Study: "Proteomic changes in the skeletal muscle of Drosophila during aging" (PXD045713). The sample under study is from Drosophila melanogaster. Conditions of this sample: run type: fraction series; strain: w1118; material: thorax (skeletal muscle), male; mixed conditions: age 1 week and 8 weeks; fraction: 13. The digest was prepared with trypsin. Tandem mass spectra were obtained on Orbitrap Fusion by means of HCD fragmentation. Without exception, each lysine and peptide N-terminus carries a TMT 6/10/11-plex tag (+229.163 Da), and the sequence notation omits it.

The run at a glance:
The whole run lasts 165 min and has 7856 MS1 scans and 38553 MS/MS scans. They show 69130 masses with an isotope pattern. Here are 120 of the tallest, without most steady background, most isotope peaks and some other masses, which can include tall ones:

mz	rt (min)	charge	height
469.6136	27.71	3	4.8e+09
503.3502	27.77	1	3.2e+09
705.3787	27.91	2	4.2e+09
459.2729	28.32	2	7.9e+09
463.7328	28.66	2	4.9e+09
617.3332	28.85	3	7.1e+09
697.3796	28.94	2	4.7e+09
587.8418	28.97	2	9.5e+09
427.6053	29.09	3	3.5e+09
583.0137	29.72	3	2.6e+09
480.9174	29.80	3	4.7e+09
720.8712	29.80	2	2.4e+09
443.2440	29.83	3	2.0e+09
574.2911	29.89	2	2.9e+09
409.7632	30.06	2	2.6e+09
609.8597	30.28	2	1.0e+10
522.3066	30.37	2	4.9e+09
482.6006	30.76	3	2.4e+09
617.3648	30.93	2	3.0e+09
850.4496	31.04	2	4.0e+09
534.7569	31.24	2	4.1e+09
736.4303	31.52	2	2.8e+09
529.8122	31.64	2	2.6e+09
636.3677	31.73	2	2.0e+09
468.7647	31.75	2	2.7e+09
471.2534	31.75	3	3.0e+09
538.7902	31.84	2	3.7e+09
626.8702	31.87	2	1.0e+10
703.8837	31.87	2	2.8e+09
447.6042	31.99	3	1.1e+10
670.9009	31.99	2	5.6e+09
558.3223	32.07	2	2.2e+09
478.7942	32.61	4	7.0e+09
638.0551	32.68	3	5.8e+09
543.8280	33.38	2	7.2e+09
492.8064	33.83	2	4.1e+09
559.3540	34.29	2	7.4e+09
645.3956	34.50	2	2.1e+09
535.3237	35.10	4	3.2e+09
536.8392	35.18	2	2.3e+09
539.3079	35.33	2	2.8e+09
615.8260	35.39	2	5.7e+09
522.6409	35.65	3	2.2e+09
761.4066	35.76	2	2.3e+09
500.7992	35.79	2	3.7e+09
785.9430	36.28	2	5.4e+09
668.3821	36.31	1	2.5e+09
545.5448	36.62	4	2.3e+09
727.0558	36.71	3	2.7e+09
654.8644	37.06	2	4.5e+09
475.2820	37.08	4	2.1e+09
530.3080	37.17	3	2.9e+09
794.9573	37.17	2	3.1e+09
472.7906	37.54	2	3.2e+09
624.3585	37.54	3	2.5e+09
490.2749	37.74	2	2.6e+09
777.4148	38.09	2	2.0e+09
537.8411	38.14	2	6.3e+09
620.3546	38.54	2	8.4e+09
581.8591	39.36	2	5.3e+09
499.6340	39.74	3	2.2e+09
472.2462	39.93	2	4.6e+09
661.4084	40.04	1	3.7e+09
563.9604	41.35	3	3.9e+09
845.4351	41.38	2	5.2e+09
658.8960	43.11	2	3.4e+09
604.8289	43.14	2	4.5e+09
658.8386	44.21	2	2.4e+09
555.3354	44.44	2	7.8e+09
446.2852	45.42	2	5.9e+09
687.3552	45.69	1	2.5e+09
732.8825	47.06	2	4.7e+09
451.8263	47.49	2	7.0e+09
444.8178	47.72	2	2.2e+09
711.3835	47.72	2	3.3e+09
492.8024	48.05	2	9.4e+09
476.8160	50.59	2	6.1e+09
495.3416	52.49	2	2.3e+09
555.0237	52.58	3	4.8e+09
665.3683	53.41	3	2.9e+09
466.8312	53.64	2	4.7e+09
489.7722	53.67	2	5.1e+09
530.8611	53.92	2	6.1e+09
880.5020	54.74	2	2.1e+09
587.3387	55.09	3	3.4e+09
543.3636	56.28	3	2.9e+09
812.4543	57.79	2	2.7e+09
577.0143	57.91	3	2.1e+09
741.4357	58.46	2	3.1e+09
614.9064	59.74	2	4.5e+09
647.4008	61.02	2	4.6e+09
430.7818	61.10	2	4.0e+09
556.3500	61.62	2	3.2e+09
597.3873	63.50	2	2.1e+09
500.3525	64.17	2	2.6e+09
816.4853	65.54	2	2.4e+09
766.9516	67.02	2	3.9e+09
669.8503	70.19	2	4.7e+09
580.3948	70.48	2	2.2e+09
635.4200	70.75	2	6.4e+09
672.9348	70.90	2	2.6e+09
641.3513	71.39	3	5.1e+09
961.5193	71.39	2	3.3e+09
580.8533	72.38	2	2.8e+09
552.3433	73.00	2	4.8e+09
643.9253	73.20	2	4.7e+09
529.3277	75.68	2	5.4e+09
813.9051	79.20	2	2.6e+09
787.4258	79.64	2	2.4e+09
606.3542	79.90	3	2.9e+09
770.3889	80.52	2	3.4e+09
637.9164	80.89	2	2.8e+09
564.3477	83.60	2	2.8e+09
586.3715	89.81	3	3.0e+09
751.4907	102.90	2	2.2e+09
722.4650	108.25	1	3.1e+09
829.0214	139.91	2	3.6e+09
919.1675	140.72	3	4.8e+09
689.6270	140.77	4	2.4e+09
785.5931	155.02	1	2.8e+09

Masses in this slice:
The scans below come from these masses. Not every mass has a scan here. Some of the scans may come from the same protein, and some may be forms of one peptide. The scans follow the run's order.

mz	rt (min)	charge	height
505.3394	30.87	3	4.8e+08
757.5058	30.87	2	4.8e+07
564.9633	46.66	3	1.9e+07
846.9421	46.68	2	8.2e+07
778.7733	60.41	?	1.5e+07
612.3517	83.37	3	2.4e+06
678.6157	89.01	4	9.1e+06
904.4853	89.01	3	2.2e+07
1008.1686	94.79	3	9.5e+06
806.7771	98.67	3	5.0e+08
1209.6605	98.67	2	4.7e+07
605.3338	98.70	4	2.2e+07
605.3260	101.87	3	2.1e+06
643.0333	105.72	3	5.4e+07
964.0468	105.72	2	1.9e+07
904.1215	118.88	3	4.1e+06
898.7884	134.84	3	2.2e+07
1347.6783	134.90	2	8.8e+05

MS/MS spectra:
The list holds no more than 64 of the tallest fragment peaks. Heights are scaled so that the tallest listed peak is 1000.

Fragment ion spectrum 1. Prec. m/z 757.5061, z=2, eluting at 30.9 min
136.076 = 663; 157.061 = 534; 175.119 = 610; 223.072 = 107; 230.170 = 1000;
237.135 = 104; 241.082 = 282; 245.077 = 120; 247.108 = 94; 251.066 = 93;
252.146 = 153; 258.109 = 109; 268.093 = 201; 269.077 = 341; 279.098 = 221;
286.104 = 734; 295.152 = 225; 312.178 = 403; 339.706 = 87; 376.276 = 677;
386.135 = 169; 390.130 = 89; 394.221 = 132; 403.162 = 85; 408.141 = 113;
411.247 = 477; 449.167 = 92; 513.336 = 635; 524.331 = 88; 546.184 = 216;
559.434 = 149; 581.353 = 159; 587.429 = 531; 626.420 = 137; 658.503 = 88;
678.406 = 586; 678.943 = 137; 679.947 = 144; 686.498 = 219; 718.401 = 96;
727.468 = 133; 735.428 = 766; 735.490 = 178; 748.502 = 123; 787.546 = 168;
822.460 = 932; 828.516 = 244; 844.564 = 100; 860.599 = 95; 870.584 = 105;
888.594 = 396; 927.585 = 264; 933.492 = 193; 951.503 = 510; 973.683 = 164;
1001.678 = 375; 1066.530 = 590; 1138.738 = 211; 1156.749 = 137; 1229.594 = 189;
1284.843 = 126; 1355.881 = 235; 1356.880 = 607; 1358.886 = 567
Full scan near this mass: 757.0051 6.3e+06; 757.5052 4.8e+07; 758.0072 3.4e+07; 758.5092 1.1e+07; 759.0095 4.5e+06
Ions assigned:
230.170 → intact tag
376.276 → y1
513.336 → y2
559.434 → a1
587.429 → b1
626.420 → y3
658.503 → a2
686.498 → b2
727.468 → y4
748.502 → p-H2O++
787.546 → b3
828.516 → y5
860.599 → a4
870.584 → b4-H2O
888.594 → b4
927.585 → y6
973.683 → a5
1001.678 → b5
1138.738 → b6
Match: KVTTIHK
Probability correct: 0.99
Other possibilities: none

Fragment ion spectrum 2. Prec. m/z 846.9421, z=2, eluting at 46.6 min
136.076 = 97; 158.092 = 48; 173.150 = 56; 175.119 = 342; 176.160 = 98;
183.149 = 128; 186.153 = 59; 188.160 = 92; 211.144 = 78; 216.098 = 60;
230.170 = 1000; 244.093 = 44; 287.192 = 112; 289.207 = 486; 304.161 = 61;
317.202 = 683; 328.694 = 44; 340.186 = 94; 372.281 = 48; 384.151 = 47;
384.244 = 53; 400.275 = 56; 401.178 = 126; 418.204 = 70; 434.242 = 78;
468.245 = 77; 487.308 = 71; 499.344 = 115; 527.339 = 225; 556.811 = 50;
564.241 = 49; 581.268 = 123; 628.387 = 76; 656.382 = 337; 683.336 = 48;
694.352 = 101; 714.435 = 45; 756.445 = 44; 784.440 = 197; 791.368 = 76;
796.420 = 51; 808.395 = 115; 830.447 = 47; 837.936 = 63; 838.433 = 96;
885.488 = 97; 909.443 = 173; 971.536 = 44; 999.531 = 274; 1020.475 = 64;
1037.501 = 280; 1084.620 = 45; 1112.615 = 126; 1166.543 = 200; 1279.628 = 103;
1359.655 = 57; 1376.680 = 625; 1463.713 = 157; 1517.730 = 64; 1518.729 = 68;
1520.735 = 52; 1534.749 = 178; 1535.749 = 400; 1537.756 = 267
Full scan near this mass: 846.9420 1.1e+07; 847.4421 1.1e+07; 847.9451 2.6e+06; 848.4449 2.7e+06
Ions assigned:
136.076 → imm(Y)
158.092 → y1-NH3
175.119 → y1
183.149 → int(PL-CO)
211.144 → int(PL)
216.098 → int(TN)
230.170 → intact tag
244.093 → int(NE)
289.207 → a1
304.161 → y2
317.202 → b1
340.186 → int(PLE)
401.178 → y3-NH3
418.204 → y3
468.245 → int(PLEQ)
499.344 → a3
527.339 → b3
564.241 → y4-NH3
581.268 → y4
628.387 → a4
656.382 → b4
683.336 → int(PLEQTN)
694.352 → y5
756.445 → a5
784.440 → b5
791.368 → y6-NH3
808.395 → y6
837.936 → p-H2O++
838.433 → p-NH3++
885.488 → b6
909.443 → y7
971.536 → a7
999.531 → b7
1020.475 → y8-NH3
1037.501 → y8
1084.620 → a8
1112.615 → b8
1166.543 → y9
1279.628 → y10
1359.655 → y11-NH3
1376.680 → y11
Match: SPLEQTNLYNER
Probability correct: 0.99
Other possibilities: none

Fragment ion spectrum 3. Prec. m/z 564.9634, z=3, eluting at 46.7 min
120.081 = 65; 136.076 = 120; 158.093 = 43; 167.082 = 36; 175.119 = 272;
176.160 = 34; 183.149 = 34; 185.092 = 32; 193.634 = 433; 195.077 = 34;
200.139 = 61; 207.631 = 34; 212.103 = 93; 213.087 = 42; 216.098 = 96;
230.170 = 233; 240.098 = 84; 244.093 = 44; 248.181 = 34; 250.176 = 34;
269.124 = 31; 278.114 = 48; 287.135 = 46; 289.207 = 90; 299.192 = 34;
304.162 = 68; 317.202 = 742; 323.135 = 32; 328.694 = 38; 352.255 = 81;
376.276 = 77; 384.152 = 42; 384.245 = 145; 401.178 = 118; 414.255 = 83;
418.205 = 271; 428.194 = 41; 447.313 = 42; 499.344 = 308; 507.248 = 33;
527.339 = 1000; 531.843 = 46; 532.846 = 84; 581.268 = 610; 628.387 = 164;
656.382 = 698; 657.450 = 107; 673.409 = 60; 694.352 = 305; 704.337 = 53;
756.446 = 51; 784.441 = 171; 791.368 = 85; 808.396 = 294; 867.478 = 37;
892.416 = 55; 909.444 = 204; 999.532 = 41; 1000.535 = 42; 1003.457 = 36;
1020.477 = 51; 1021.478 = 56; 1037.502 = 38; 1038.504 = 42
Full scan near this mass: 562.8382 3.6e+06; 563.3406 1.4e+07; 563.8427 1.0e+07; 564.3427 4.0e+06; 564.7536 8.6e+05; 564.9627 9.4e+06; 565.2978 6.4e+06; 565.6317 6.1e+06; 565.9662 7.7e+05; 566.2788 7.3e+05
Same neutral mass as scan 2, in a different charge state and at about the same time. Shared peaks include scan 2's y1, y2, y3, y4, y5, y6, y7 and y8.
Ions assigned:
136.076 → imm(Y)
158.093 → y1-NH3
175.119 → y1
216.098 → int(TN)
230.170 → intact tag
244.093 → int(NE)
278.114 → int(YN)
287.135 → y2-NH3
289.207 → a1
304.162 → y2
317.202 → b1
401.178 → y3-NH3
414.255 → b2
418.205 → y3
499.344 → a3
527.339 → b3
581.268 → y4
628.387 → a4
656.382 → b4
694.352 → y5
756.446 → a5
784.441 → b5
791.368 → y6-NH3
808.396 → y6
867.478 → b6-H2O
892.416 → y7-NH3
909.444 → y7
999.532 → b7
1000.535 → b7 isotope
1020.477 → y8-NH3
1021.478 → y8-NH3 isotope
1037.502 → y8
1038.504 → y8 isotope
Match: SPLEQTNLYNER
Probability correct: 0.99
Other possibilities: none

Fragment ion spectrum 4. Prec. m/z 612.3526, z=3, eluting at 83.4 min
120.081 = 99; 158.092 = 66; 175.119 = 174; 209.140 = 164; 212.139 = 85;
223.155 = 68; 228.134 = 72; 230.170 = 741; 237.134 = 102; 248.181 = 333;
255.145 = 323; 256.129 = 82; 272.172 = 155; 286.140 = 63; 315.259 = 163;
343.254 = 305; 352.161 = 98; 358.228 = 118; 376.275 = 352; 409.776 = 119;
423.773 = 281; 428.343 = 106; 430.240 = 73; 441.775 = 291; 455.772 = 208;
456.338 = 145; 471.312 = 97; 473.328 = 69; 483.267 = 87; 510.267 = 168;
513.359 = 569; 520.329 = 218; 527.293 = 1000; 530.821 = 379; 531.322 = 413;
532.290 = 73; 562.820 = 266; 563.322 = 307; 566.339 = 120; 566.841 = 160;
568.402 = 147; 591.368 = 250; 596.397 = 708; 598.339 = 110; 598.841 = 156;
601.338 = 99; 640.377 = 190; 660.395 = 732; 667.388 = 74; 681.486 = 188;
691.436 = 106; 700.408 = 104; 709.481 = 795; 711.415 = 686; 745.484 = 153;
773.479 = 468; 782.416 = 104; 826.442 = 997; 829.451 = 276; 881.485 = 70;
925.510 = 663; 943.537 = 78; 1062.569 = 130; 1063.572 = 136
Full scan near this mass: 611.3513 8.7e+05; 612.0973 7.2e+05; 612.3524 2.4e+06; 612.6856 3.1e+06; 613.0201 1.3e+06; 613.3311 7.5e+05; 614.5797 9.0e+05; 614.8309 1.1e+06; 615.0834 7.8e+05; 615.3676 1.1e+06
Ions assigned:
158.092 → y1-NH3
175.119 → y1
209.140 → int(HV-CO)
230.170 → intact tag
237.134 → int(HV)
255.145 → y2-NH3
256.129 → int(PGT)
272.172 → y2
286.140 → int(VDA)
315.259 → a1
343.254 → b1
352.161 → int(HVD)
428.343 → a2
430.240 → y4
455.772 → b6++
456.338 → b2
510.267 → y5-NH3
513.359 → b3
527.293 → y5
562.820 → b8++
563.322 → b8++ isotope
596.397 → b4-CH4SO
598.339 → b9++
598.841 → b9++ isotope
640.377 → y6
660.395 → b4
709.481 → b5-CH4SO
711.415 → y7
745.484 → a5
773.479 → b5
826.442 → y8
925.510 → y9
1062.569 → y10
1063.572 → y10 isotope
Match: IIGM(+15.99)IHVDALPGTPR
Probability correct: 0.99
Other possibilities: none

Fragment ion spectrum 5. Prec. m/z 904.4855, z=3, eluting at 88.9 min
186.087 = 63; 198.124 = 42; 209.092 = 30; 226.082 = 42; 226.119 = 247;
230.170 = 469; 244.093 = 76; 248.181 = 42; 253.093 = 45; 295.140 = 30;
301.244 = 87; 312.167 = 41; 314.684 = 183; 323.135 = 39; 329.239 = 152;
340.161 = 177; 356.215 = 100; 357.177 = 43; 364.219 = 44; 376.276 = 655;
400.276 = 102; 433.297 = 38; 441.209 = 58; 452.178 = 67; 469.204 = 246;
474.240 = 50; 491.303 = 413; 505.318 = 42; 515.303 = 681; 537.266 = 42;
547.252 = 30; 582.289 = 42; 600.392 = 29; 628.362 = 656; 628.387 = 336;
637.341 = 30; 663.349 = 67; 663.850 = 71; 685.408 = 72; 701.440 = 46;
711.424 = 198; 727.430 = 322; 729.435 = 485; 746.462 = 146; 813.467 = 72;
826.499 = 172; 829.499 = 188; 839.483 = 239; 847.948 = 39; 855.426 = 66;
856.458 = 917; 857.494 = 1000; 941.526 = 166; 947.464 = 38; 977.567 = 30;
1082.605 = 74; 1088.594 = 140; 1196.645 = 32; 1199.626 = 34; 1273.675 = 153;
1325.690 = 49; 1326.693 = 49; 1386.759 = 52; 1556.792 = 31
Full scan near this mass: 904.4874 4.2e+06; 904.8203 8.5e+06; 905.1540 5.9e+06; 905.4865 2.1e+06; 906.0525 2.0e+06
Ions assigned:
186.087 → int(GQ)
198.124 → int(QP-CO)
226.082 → int(NE-H2O)
226.119 → int(QP)
230.170 → intact tag
244.093 → int(NE)
253.093 → int(HD)
301.244 → a1
314.684 → y3++
329.239 → b1
340.161 → int(PQN)
357.177 → int(NEL)
364.219 → y4++
376.276 → y1
400.276 → b2
469.204 → int(PQNE)
491.303 → y2
515.303 → b3
582.289 → int(PQNEL)
600.392 → a4
628.362 → y3
628.387 → b4
637.341 → y9++
701.440 → a5
711.424 → b5-H2O
727.430 → y4
729.435 → b5
826.499 → y5
829.499 → a6
839.483 → b6-H2O
857.494 → b6
941.526 → y6
1082.605 → b8
1088.594 → y7
1196.645 → b9
1199.626 → y8-NH3
1273.675 → y9
1325.690 → b10
1326.693 → b10 isotope
1386.759 → y10
Match: VADLTQPQNELGQFDVVHDK
Probability correct: 0.99
Other possibilities: none

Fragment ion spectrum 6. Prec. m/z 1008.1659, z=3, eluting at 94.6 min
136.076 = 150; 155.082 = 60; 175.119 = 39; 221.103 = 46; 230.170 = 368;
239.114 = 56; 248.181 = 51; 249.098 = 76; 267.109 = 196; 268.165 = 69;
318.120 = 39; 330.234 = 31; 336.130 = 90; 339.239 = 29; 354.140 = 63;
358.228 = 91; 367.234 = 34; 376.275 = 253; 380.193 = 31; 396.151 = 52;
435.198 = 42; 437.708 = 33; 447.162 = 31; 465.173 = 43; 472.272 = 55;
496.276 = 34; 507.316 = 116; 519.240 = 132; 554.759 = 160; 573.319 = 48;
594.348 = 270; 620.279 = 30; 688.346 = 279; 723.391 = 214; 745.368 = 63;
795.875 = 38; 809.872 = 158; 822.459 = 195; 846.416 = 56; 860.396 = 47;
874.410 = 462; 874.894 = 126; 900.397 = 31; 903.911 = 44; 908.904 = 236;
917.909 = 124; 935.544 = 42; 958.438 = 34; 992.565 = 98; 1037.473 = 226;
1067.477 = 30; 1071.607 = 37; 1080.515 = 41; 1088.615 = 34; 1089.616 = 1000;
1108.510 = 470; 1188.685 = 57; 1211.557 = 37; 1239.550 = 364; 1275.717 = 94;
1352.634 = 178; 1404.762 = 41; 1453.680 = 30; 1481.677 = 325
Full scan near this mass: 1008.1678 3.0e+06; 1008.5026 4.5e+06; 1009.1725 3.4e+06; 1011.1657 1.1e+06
Ions assigned:
136.076 → imm(Y)
155.082 → int(PG)
230.170 → intact tag
239.114 → int(EH-CO)
249.098 → int(EH-H2O)
267.109 → int(EH)
268.165 → int(PGI)
330.234 → a1
336.130 → int(HES-H2O)
354.140 → int(HES)
358.228 → b1
367.234 → int(VPGI)
376.275 → y1
380.193 → int(LEH)
396.151 → int(EHE)
472.272 → b2
496.276 → int(PGIVE)
507.316 → y2
573.319 → b3
594.348 → y3
688.346 → b4
723.391 → y4
745.368 → b5
809.872 → b12++
822.459 → y5
846.416 → a6
874.410 → b6
908.904 → b14-H2O++
917.909 → b14++
935.544 → y6
958.438 → b15-H2O++
992.565 → y7
1037.473 → b7
1071.607 → y8-H2O
1080.515 → a8
1089.616 → y8
1108.510 → b8
1188.685 → y9
1211.557 → a9
1239.550 → b9
1275.717 → y10
1352.634 → b10
1404.762 → y11
1453.680 → a11
1481.677 → b11
Match: QNTDGEYAMLEHESVPGIVESMK
Probability correct: 0.99
Other possibilities: none

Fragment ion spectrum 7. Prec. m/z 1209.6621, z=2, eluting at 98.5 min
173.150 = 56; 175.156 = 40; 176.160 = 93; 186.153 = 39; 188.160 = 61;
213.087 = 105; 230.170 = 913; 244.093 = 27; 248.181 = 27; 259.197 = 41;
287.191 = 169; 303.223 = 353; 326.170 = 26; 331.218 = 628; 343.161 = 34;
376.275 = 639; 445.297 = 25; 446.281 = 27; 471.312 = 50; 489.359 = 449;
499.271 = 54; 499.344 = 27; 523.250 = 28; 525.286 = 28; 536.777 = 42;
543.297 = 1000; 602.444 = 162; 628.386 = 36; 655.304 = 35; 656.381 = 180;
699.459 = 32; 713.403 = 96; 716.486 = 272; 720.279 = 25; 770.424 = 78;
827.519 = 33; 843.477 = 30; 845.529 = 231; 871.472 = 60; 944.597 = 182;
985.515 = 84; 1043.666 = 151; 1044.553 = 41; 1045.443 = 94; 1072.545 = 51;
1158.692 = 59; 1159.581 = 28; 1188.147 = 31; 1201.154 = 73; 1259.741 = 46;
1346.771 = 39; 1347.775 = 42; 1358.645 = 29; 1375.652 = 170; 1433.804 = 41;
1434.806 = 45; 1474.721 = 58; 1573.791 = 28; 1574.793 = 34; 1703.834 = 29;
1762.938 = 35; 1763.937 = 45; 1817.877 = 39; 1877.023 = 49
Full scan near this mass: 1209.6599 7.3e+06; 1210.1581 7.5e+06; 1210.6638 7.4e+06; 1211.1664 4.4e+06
Ions assigned:
213.087 → int(PD)
230.170 → intact tag
244.093 → int(EN)
303.223 → a1
326.170 → int(PDI)
331.218 → b1
343.161 → int(VEN)
376.275 → y1
489.359 → y2
525.286 → b3-H2O
543.297 → b3
602.444 → y3
628.386 → a4
656.381 → b4
699.459 → y4-NH3
713.403 → b5
716.486 → y4
770.424 → b6
827.519 → y5-H2O
843.477 → a7
845.529 → y5
871.472 → b7
944.597 → y6
985.515 → b8
1043.666 → y7
1044.553 → y18++
1072.545 → b9
1158.692 → y8
1159.581 → b10
1201.154 → p-NH3++
1259.741 → y9
1346.771 → y10
1347.775 → y10 isotope
1375.652 → b12
1433.804 → y11
1434.806 → y11 isotope
1474.721 → b13
1573.791 → b14
1574.793 → b14 isotope
1762.938 → y15
1763.937 → y15 isotope
Match: TPDIGGTNSSTDVVENILK
Probability correct: 0.99
Other possibilities: none

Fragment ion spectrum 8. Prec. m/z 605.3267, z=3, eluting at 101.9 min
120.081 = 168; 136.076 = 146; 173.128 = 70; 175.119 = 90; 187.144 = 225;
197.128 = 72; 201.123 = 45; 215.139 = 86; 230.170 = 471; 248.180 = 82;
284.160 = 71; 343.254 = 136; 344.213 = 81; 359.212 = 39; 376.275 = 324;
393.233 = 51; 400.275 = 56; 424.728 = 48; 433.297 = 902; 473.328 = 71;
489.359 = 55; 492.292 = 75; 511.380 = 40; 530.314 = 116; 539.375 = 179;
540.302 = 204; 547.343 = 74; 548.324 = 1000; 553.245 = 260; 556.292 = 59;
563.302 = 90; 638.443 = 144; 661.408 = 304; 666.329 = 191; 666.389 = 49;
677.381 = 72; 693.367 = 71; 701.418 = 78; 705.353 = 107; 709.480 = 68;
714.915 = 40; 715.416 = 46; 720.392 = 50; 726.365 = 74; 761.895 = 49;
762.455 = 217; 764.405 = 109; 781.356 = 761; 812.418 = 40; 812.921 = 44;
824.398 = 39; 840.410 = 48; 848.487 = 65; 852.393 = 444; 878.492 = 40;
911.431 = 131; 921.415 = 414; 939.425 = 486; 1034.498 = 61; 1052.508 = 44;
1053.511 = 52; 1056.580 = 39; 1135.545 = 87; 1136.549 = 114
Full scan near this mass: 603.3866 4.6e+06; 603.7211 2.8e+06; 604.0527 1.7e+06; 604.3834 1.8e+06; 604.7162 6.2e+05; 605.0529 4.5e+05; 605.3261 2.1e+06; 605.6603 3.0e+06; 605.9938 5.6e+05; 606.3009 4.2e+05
Ions assigned:
136.076 → imm(Y)
230.170 → intact tag
343.254 → b1
376.275 → y1
400.275 → b2
661.408 → y4
677.381 → b4
762.455 → y5
1136.549 → b8-NH3
Match: IGNYLM(+15.99)DTGIDK
Probability correct: 0.35
Other possibilities: IGNYLM(+15.99)DTIGDK (0.15); none of these (0.50)
The order of two neighbouring residues is in doubt.

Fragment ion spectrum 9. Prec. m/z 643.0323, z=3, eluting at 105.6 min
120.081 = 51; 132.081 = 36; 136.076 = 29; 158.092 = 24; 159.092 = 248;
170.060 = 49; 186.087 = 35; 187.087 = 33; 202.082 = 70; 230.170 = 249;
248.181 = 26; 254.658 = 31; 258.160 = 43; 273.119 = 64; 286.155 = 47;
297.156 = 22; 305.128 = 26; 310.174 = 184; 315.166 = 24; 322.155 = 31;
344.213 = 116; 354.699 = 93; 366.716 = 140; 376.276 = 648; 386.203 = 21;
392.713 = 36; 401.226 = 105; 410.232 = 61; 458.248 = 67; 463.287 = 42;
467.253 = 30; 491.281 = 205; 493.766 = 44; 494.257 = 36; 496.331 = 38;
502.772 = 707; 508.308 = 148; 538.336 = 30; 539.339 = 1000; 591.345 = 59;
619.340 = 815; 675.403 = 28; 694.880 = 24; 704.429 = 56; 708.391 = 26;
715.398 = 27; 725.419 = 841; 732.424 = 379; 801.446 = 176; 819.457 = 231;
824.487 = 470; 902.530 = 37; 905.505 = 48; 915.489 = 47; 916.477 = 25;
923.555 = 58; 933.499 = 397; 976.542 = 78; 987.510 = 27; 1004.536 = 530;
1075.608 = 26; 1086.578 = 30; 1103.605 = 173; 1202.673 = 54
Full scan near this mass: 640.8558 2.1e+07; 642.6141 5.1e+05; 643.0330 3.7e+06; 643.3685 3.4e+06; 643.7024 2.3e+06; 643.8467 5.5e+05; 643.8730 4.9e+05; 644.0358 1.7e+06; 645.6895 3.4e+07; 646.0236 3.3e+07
Ions assigned:
120.081 → imm(F)
136.076 → imm(Y)
158.092 → int(NA-CO)
159.092 → imm(W)
186.087 → int(NA)
202.082 → int(SN)
230.170 → intact tag
258.160 → int(VW-CO)
273.119 → int(SNA)
286.155 → int(VW)
297.156 → int(LSN-H2O)
315.166 → int(LSN)
344.213 → b1
354.699 → y3-NH3++
376.276 → y1
386.203 → int(LSNA)
463.287 → a2
491.281 → b2
539.339 → y2
591.345 → a3
619.340 → b3
704.429 → a4
708.391 → y3-NH3
715.398 → b4-NH3
725.419 → y3
732.424 → b4
801.446 → b5-H2O
819.457 → b5
824.487 → y4
905.505 → a6
915.489 → b6-H2O
916.477 → b6-NH3
923.555 → y5
933.499 → b6
976.542 → a7
987.510 → b7-NH3
1004.536 → b7
1075.608 → a8
1086.578 → b8-NH3
1103.605 → b8
1202.673 → b9
Match: NFQLSNAVVWYK
Probability correct: 0.99
Other possibilities: none

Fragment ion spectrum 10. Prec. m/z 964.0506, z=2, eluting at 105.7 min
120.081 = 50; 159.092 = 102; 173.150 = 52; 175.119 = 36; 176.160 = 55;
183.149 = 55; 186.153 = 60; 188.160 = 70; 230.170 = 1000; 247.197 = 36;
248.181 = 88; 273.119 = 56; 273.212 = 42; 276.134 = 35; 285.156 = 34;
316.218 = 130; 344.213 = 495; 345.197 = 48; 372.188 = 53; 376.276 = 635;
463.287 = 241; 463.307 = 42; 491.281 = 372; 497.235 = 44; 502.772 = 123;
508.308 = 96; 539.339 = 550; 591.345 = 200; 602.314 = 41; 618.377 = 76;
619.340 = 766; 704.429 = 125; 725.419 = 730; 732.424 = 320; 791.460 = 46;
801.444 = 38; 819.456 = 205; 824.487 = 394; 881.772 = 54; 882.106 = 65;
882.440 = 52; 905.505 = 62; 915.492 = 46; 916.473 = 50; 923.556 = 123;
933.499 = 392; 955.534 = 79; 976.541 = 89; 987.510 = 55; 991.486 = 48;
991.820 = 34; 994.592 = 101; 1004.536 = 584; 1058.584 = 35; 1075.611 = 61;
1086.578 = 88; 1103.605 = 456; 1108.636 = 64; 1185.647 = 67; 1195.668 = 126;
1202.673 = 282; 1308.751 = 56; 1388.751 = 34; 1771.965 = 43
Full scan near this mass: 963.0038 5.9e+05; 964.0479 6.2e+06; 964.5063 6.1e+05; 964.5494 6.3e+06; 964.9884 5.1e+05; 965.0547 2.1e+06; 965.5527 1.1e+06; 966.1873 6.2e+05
Same neutral mass as scan 9, in a different charge state and at about the same time. Recurring here: scan 9's b7, b8, b9, y1, y2, y3, y4 and y5.
Ions assigned:
120.081 → imm(F)
159.092 → imm(W)
230.170 → intact tag
273.119 → int(SNA)
276.134 → int(FQ)
285.156 → int(NAV)
316.218 → a1
344.213 → b1
372.188 → int(SNAV)
376.276 → y1
463.287 → a2
491.281 → b2
539.339 → y2
591.345 → a3
602.314 → b3-NH3
619.340 → b3
704.429 → a4
725.419 → y3
732.424 → b4
791.460 → a5
801.444 → b5-H2O
819.456 → b5
824.487 → y4
905.505 → a6
915.492 → b6-H2O
916.473 → b6-NH3
923.556 → y5
933.499 → b6
955.534 → p-NH3++
976.541 → a7
987.510 → b7-NH3
994.592 → y6
1004.536 → b7
1075.611 → a8
1086.578 → b8-NH3
1103.605 → b8
1108.636 → y7
1185.647 → b9-NH3
1195.668 → y8
1202.673 → b9
1308.751 → y9
1388.751 → b10
Match: NFQLSNAVVWYK
Probability correct: 0.99
Other possibilities: none

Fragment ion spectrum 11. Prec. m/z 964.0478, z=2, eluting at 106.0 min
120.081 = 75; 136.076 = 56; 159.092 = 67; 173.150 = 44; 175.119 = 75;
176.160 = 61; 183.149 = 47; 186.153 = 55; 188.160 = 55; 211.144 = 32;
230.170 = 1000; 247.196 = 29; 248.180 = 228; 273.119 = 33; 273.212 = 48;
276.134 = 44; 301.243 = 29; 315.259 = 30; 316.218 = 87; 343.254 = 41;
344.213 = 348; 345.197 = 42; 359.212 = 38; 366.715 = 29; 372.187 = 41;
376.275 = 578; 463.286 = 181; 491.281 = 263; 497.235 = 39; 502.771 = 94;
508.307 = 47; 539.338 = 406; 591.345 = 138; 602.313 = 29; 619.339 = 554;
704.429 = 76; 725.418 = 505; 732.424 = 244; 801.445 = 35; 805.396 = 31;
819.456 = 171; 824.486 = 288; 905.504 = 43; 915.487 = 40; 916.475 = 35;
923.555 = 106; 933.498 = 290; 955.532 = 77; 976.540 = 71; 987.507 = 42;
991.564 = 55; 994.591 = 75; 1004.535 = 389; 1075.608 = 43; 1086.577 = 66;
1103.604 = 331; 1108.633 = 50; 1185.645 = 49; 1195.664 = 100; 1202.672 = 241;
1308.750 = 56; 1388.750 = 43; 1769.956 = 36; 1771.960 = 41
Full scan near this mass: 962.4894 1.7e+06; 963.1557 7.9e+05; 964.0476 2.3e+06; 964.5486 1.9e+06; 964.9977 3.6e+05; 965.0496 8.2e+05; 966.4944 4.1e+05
Same precursor as scan 10 and at about the same time. The peaks in common include scan 10's y2, y3, y4, y5, y6, y7, y8 and y9.
Ions assigned:
120.081 → imm(F)
136.076 → imm(Y)
159.092 → imm(W)
230.170 → intact tag
273.119 → int(SNA)
276.134 → int(FQ)
316.218 → a1
344.213 → b1
372.187 → int(SNAV)
376.275 → y1
463.286 → a2
491.281 → b2
539.338 → y2
591.345 → a3
602.313 → b3-NH3
619.339 → b3
704.429 → a4
725.418 → y3
732.424 → b4
801.445 → b5-H2O
819.456 → b5
824.486 → y4
905.504 → a6
915.487 → b6-H2O
916.475 → b6-NH3
923.555 → y5
933.498 → b6
955.532 → p-NH3++
976.540 → a7
987.507 → b7-NH3
994.591 → y6
1004.535 → b7
1075.608 → a8
1086.577 → b8-NH3
1103.604 → b8
1108.633 → y7
1185.645 → b9-NH3
1195.664 → y8
1202.672 → b9
1308.750 → y9
1388.750 → b10
Match: NFQLSNAVVWYK
Probability correct: 0.99
Other possibilities: none

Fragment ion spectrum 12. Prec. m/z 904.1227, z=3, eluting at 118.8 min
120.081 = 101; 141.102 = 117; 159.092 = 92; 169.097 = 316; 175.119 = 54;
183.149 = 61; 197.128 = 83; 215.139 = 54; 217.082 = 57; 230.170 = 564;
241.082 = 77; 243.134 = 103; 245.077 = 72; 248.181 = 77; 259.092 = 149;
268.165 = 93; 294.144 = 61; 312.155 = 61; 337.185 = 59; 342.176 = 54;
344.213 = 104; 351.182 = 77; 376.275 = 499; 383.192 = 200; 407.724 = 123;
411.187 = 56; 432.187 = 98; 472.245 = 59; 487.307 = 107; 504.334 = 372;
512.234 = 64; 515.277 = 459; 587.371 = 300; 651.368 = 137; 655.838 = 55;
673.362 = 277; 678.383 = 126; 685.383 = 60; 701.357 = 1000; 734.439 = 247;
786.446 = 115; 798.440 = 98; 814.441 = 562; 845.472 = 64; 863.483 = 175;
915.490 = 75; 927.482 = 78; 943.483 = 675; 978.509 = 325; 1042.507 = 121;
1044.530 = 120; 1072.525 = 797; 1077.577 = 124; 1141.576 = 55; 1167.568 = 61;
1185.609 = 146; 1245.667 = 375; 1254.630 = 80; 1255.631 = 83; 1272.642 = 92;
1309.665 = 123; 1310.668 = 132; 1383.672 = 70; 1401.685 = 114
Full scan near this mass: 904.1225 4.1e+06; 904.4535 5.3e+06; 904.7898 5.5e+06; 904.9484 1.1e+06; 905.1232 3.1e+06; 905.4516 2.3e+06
Ions assigned:
120.081 → imm(F)
141.102 → int(PA-CO)
159.092 → imm(W)
169.097 → int(PA)
215.139 → int(LE-CO)
217.082 → int(SE)
230.170 → intact tag
241.082 → int(EE-H2O)
243.134 → int(LE)
245.077 → int(DE)
259.092 → int(EE)
268.165 → int(PAV)
344.213 → b1
376.275 → y1
383.192 → int(PAVD)
487.307 → y2-NH3
504.334 → y2
512.234 → int(PAVDE)
515.277 → b3
587.371 → y3-CH4SO
651.368 → y3
673.362 → a4
701.357 → b4
734.439 → y4-CH4SO
786.446 → a5
798.440 → y4
814.441 → b5
863.483 → y5-CH4SO
915.490 → a6
927.482 → y5
943.483 → b6
978.509 → y6-CH4SO
1042.507 → y6
1044.530 → a7
1072.525 → b7
1077.577 → y7-CH4SO
1141.576 → y7
1185.609 → b8
1245.667 → y9-CH4SO
1254.630 → b9-H2O
1255.631 → b9-H2O isotope
1272.642 → b9
1309.665 → y9
1310.668 → y9 isotope
1383.672 → b10-H2O
1401.685 → b10
Match: NGNWLEEISEPAVDEFM(+15.99)QK
Probability correct: 0.99
Other possibilities: none

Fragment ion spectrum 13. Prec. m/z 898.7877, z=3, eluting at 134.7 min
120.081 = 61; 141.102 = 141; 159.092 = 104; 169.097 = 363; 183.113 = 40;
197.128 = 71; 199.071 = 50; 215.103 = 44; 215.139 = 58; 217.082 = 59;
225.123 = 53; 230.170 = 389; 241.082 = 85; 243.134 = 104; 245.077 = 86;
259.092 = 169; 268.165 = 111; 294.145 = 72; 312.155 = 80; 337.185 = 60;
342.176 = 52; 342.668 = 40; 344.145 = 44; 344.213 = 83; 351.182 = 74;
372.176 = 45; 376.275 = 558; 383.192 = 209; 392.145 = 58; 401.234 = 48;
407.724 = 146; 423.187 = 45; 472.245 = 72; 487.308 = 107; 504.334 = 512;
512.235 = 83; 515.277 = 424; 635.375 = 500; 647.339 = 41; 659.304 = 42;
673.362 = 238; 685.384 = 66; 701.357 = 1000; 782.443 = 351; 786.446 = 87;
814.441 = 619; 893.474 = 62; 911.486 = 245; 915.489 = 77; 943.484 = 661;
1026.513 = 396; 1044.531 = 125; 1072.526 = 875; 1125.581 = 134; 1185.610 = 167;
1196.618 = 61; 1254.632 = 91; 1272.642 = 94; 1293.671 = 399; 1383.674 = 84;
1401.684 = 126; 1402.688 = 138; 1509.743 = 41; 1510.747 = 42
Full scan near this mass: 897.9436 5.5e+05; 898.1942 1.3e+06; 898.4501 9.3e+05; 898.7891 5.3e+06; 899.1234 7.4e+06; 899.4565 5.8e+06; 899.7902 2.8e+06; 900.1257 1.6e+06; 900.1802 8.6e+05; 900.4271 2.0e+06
Against scan 12, this peptide measures about 16.01 Da lighter. The peaks in common include that scan's b5, b6, b7, b8, b9, b10, y1 and y2. Shifted by that mass: that scan's y3 to 635.375, y4 to 782.443, y5 to 911.486, y6 to 1026.513, y7 to 1125.581.
Ions assigned:
120.081 → imm(F)
141.102 → int(PA-CO)
159.092 → imm(W)
169.097 → int(PA)
199.071 → int(SE-H2O)
215.103 → int(VD)
215.139 → int(LE-CO)
217.082 → int(SE)
225.123 → int(LE-H2O)
230.170 → intact tag
241.082 → int(EE-H2O)
243.134 → int(LE)
245.077 → int(DE)
259.092 → int(EE)
268.165 → int(PAV)
344.145 → int(VDE)
344.213 → b1
372.176 → int(LEE)
376.275 → y1
383.192 → int(PAVD)
392.145 → int(DEF)
401.234 → b2
487.308 → y2-NH3
504.334 → y2
512.235 → int(PAVDE)
515.277 → b3
635.375 → y3
647.339 → y9++
659.304 → int(PAVDEF)
673.362 → a4
701.357 → b4
782.443 → y4
786.446 → a5
814.441 → b5
893.474 → y5-H2O
911.486 → y5
915.489 → a6
943.484 → b6
1026.513 → y6
1044.531 → a7
1072.526 → b7
1125.581 → y7
1185.610 → b8
1196.618 → y8
1254.632 → b9-H2O
1272.642 → b9
1293.671 → y9
1383.674 → b10-H2O
1401.684 → b10
1402.688 → b10 isotope
1509.743 → y11
1510.747 → y11 isotope
Match: NGNWLEEISEPAVDEFMQK
Probability correct: 0.99
Other possibilities: none

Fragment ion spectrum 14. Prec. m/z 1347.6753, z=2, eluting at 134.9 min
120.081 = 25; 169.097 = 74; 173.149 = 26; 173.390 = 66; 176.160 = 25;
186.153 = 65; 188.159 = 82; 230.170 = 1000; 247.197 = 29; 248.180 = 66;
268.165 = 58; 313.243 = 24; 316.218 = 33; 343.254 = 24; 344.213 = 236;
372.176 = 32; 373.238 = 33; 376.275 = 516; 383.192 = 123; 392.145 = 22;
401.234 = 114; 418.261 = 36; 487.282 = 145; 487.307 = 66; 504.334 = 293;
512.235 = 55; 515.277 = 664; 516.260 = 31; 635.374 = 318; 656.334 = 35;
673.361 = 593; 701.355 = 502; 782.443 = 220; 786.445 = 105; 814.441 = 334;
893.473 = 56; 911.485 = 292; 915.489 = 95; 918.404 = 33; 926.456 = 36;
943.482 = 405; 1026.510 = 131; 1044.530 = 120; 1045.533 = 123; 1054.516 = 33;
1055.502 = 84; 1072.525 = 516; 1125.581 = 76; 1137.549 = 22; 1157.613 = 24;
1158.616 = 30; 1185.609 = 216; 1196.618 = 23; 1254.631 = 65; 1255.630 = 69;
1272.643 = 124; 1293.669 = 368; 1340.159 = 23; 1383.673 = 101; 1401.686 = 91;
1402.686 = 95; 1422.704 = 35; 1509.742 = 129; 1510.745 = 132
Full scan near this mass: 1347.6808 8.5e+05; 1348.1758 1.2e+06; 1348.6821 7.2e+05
Same neutral mass as scan 13, at another charge and at about the same time. The peaks in common include scan 13's y3, y4, y5, y6, y7, y8, y9 and y11.
Ions assigned:
120.081 → imm(F)
169.097 → int(PA)
230.170 → intact tag
268.165 → int(PAV)
316.218 → a1
344.213 → b1
372.176 → int(LEE)
373.238 → a2
376.275 → y1
383.192 → int(PAVD)
392.145 → int(DEF)
401.234 → b2
487.282 → a3
487.307 → y2-NH3
504.334 → y2
512.235 → int(PAVDE)
515.277 → b3
635.374 → y3
673.361 → a4
701.355 → b4
782.443 → y4
786.445 → a5
814.441 → b5
893.473 → y5-H2O
911.485 → y5
915.489 → a6
926.456 → b6-NH3
943.482 → b6
1026.510 → y6
1044.530 → a7
1045.533 → a7 isotope
1054.516 → b7-H2O
1055.502 → b7-NH3
1072.525 → b7
1125.581 → y7
1157.613 → a8
1158.616 → a8 isotope
1185.609 → b8
1196.618 → y8
1254.631 → b9-H2O
1255.630 → b9-H2O isotope
1272.643 → b9
1293.669 → y9
1383.673 → b10-H2O
1401.686 → b10
1402.686 → b10 isotope
1422.704 → y10
1509.742 → y11
1510.745 → y11 isotope
Match: NGNWLEEISEPAVDEFMQK
Probability correct: 0.99
Other possibilities: none

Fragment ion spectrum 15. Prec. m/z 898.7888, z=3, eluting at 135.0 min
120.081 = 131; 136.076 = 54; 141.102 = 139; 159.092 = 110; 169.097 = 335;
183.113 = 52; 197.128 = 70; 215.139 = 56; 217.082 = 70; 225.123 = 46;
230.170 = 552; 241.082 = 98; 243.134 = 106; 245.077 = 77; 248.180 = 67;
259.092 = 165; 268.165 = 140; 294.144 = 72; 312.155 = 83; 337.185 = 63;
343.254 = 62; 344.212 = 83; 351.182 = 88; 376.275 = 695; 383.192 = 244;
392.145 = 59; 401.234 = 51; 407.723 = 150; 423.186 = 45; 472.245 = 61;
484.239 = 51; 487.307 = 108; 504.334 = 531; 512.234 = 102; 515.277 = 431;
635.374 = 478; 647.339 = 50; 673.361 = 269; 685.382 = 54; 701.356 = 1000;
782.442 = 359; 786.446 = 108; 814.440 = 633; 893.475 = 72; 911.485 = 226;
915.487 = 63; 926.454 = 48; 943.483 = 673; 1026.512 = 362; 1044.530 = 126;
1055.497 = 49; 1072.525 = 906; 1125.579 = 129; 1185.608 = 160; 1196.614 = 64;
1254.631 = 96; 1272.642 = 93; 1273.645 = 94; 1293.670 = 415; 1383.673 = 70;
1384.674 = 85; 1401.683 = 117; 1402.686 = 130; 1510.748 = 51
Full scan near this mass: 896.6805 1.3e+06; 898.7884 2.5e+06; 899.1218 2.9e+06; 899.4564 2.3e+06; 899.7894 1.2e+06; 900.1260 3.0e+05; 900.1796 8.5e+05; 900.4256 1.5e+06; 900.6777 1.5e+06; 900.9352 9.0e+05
Same precursor as scan 13 and at about the same time. Recurring here: that scan's y3, y4, y5, y6, y7, y8, y9 and y9++.
Ions assigned:
120.081 → imm(F)
141.102 → int(PA-CO)
159.092 → imm(W)
169.097 → int(PA)
215.139 → int(LE-CO)
217.082 → int(SE)
225.123 → int(LE-H2O)
230.170 → intact tag
241.082 → int(EE-H2O)
243.134 → int(LE)
245.077 → int(DE)
259.092 → int(EE)
268.165 → int(PAV)
344.212 → b1
376.275 → y1
383.192 → int(PAVD)
392.145 → int(DEF)
401.234 → b2
487.307 → y2-NH3
504.334 → y2
512.234 → int(PAVDE)
515.277 → b3
635.374 → y3
647.339 → y9++
673.361 → a4
701.356 → b4
782.442 → y4
786.446 → a5
814.440 → b5
893.475 → y5-H2O
911.485 → y5
915.487 → a6
926.454 → b6-NH3
943.483 → b6
1026.512 → y6
1044.530 → a7
1055.497 → b7-NH3
1072.525 → b7
1125.579 → y7
1185.608 → b8
1196.614 → y8
1254.631 → b9-H2O
1272.642 → b9
1273.645 → b9 isotope
1293.670 → y9
1383.673 → b10-H2O
1384.674 → b10-H2O isotope
1401.683 → b10
1402.686 → b10 isotope
Match: NGNWLEEISEPAVDEFMQK
Probability correct: 0.99
Other possibilities: none

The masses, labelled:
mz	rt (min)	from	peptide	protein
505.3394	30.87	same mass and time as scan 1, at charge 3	KVTTIHK	Idh3g
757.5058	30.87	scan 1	KVTTIHK	Idh3g
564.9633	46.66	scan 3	SPLEQTNLYNER	Mcr
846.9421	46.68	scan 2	SPLEQTNLYNER	Mcr
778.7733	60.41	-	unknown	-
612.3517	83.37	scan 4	IIGM(+15.99)IHVDALPGTPR	RE70135p1 (G2J633)
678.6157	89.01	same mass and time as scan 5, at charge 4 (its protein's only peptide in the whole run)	VADLTQPQNELGQFDVVHDK	Protein-lysine N-methyltransferase CG9643 (Q9VQJ8) (rests on one peptide)
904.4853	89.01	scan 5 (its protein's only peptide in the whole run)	VADLTQPQNELGQFDVVHDK	Protein-lysine N-methyltransferase CG9643 (Q9VQJ8) (rests on one peptide)
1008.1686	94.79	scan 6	QNTDGEYAMLEHESVPGIVESMK	Idh3g
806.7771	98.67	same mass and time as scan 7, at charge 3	TPDIGGTNSSTDVVENILK	Idh3g
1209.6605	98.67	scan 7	TPDIGGTNSSTDVVENILK	Idh3g
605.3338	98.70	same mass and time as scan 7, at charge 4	TPDIGGTNSSTDVVENILK	Idh3g
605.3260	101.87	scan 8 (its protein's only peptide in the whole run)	IGNYLM(+15.99)DTGIDK (only a guess)	RE13835p (E3CTN7), if the peptide is right (rests on one peptide)
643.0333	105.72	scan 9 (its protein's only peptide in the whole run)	NFQLSNAVVWYK	FI23916p1 (Q9W259) (rests on one peptide)
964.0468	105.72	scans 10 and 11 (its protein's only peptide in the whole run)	NFQLSNAVVWYK	FI23916p1 (Q9W259) (rests on one peptide)
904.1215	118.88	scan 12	NGNWLEEISEPAVDEFM(+15.99)QK	RE70135p1 (G2J633)
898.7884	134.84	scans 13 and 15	NGNWLEEISEPAVDEFMQK	RE70135p1 (G2J633)
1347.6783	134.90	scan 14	NGNWLEEISEPAVDEFMQK	RE70135p1 (G2J633)

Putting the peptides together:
- Scans 1, 6 and 7: 3 peptides of Isocitrate dehydrogenase (NAD(+)) 3 non-catalytic subunit gamma, isoform A (Idh3g, Q8MT18). These scans cover residues 171-193, 218-224 and 366-384 of its 402 residues.
- Scans 4, 12, 13, 14 and 15: 2 peptides of RE70135p1 (CG8607-RA, G2J633). These scans cover residues 23-37 and 257-275 of its 283 residues.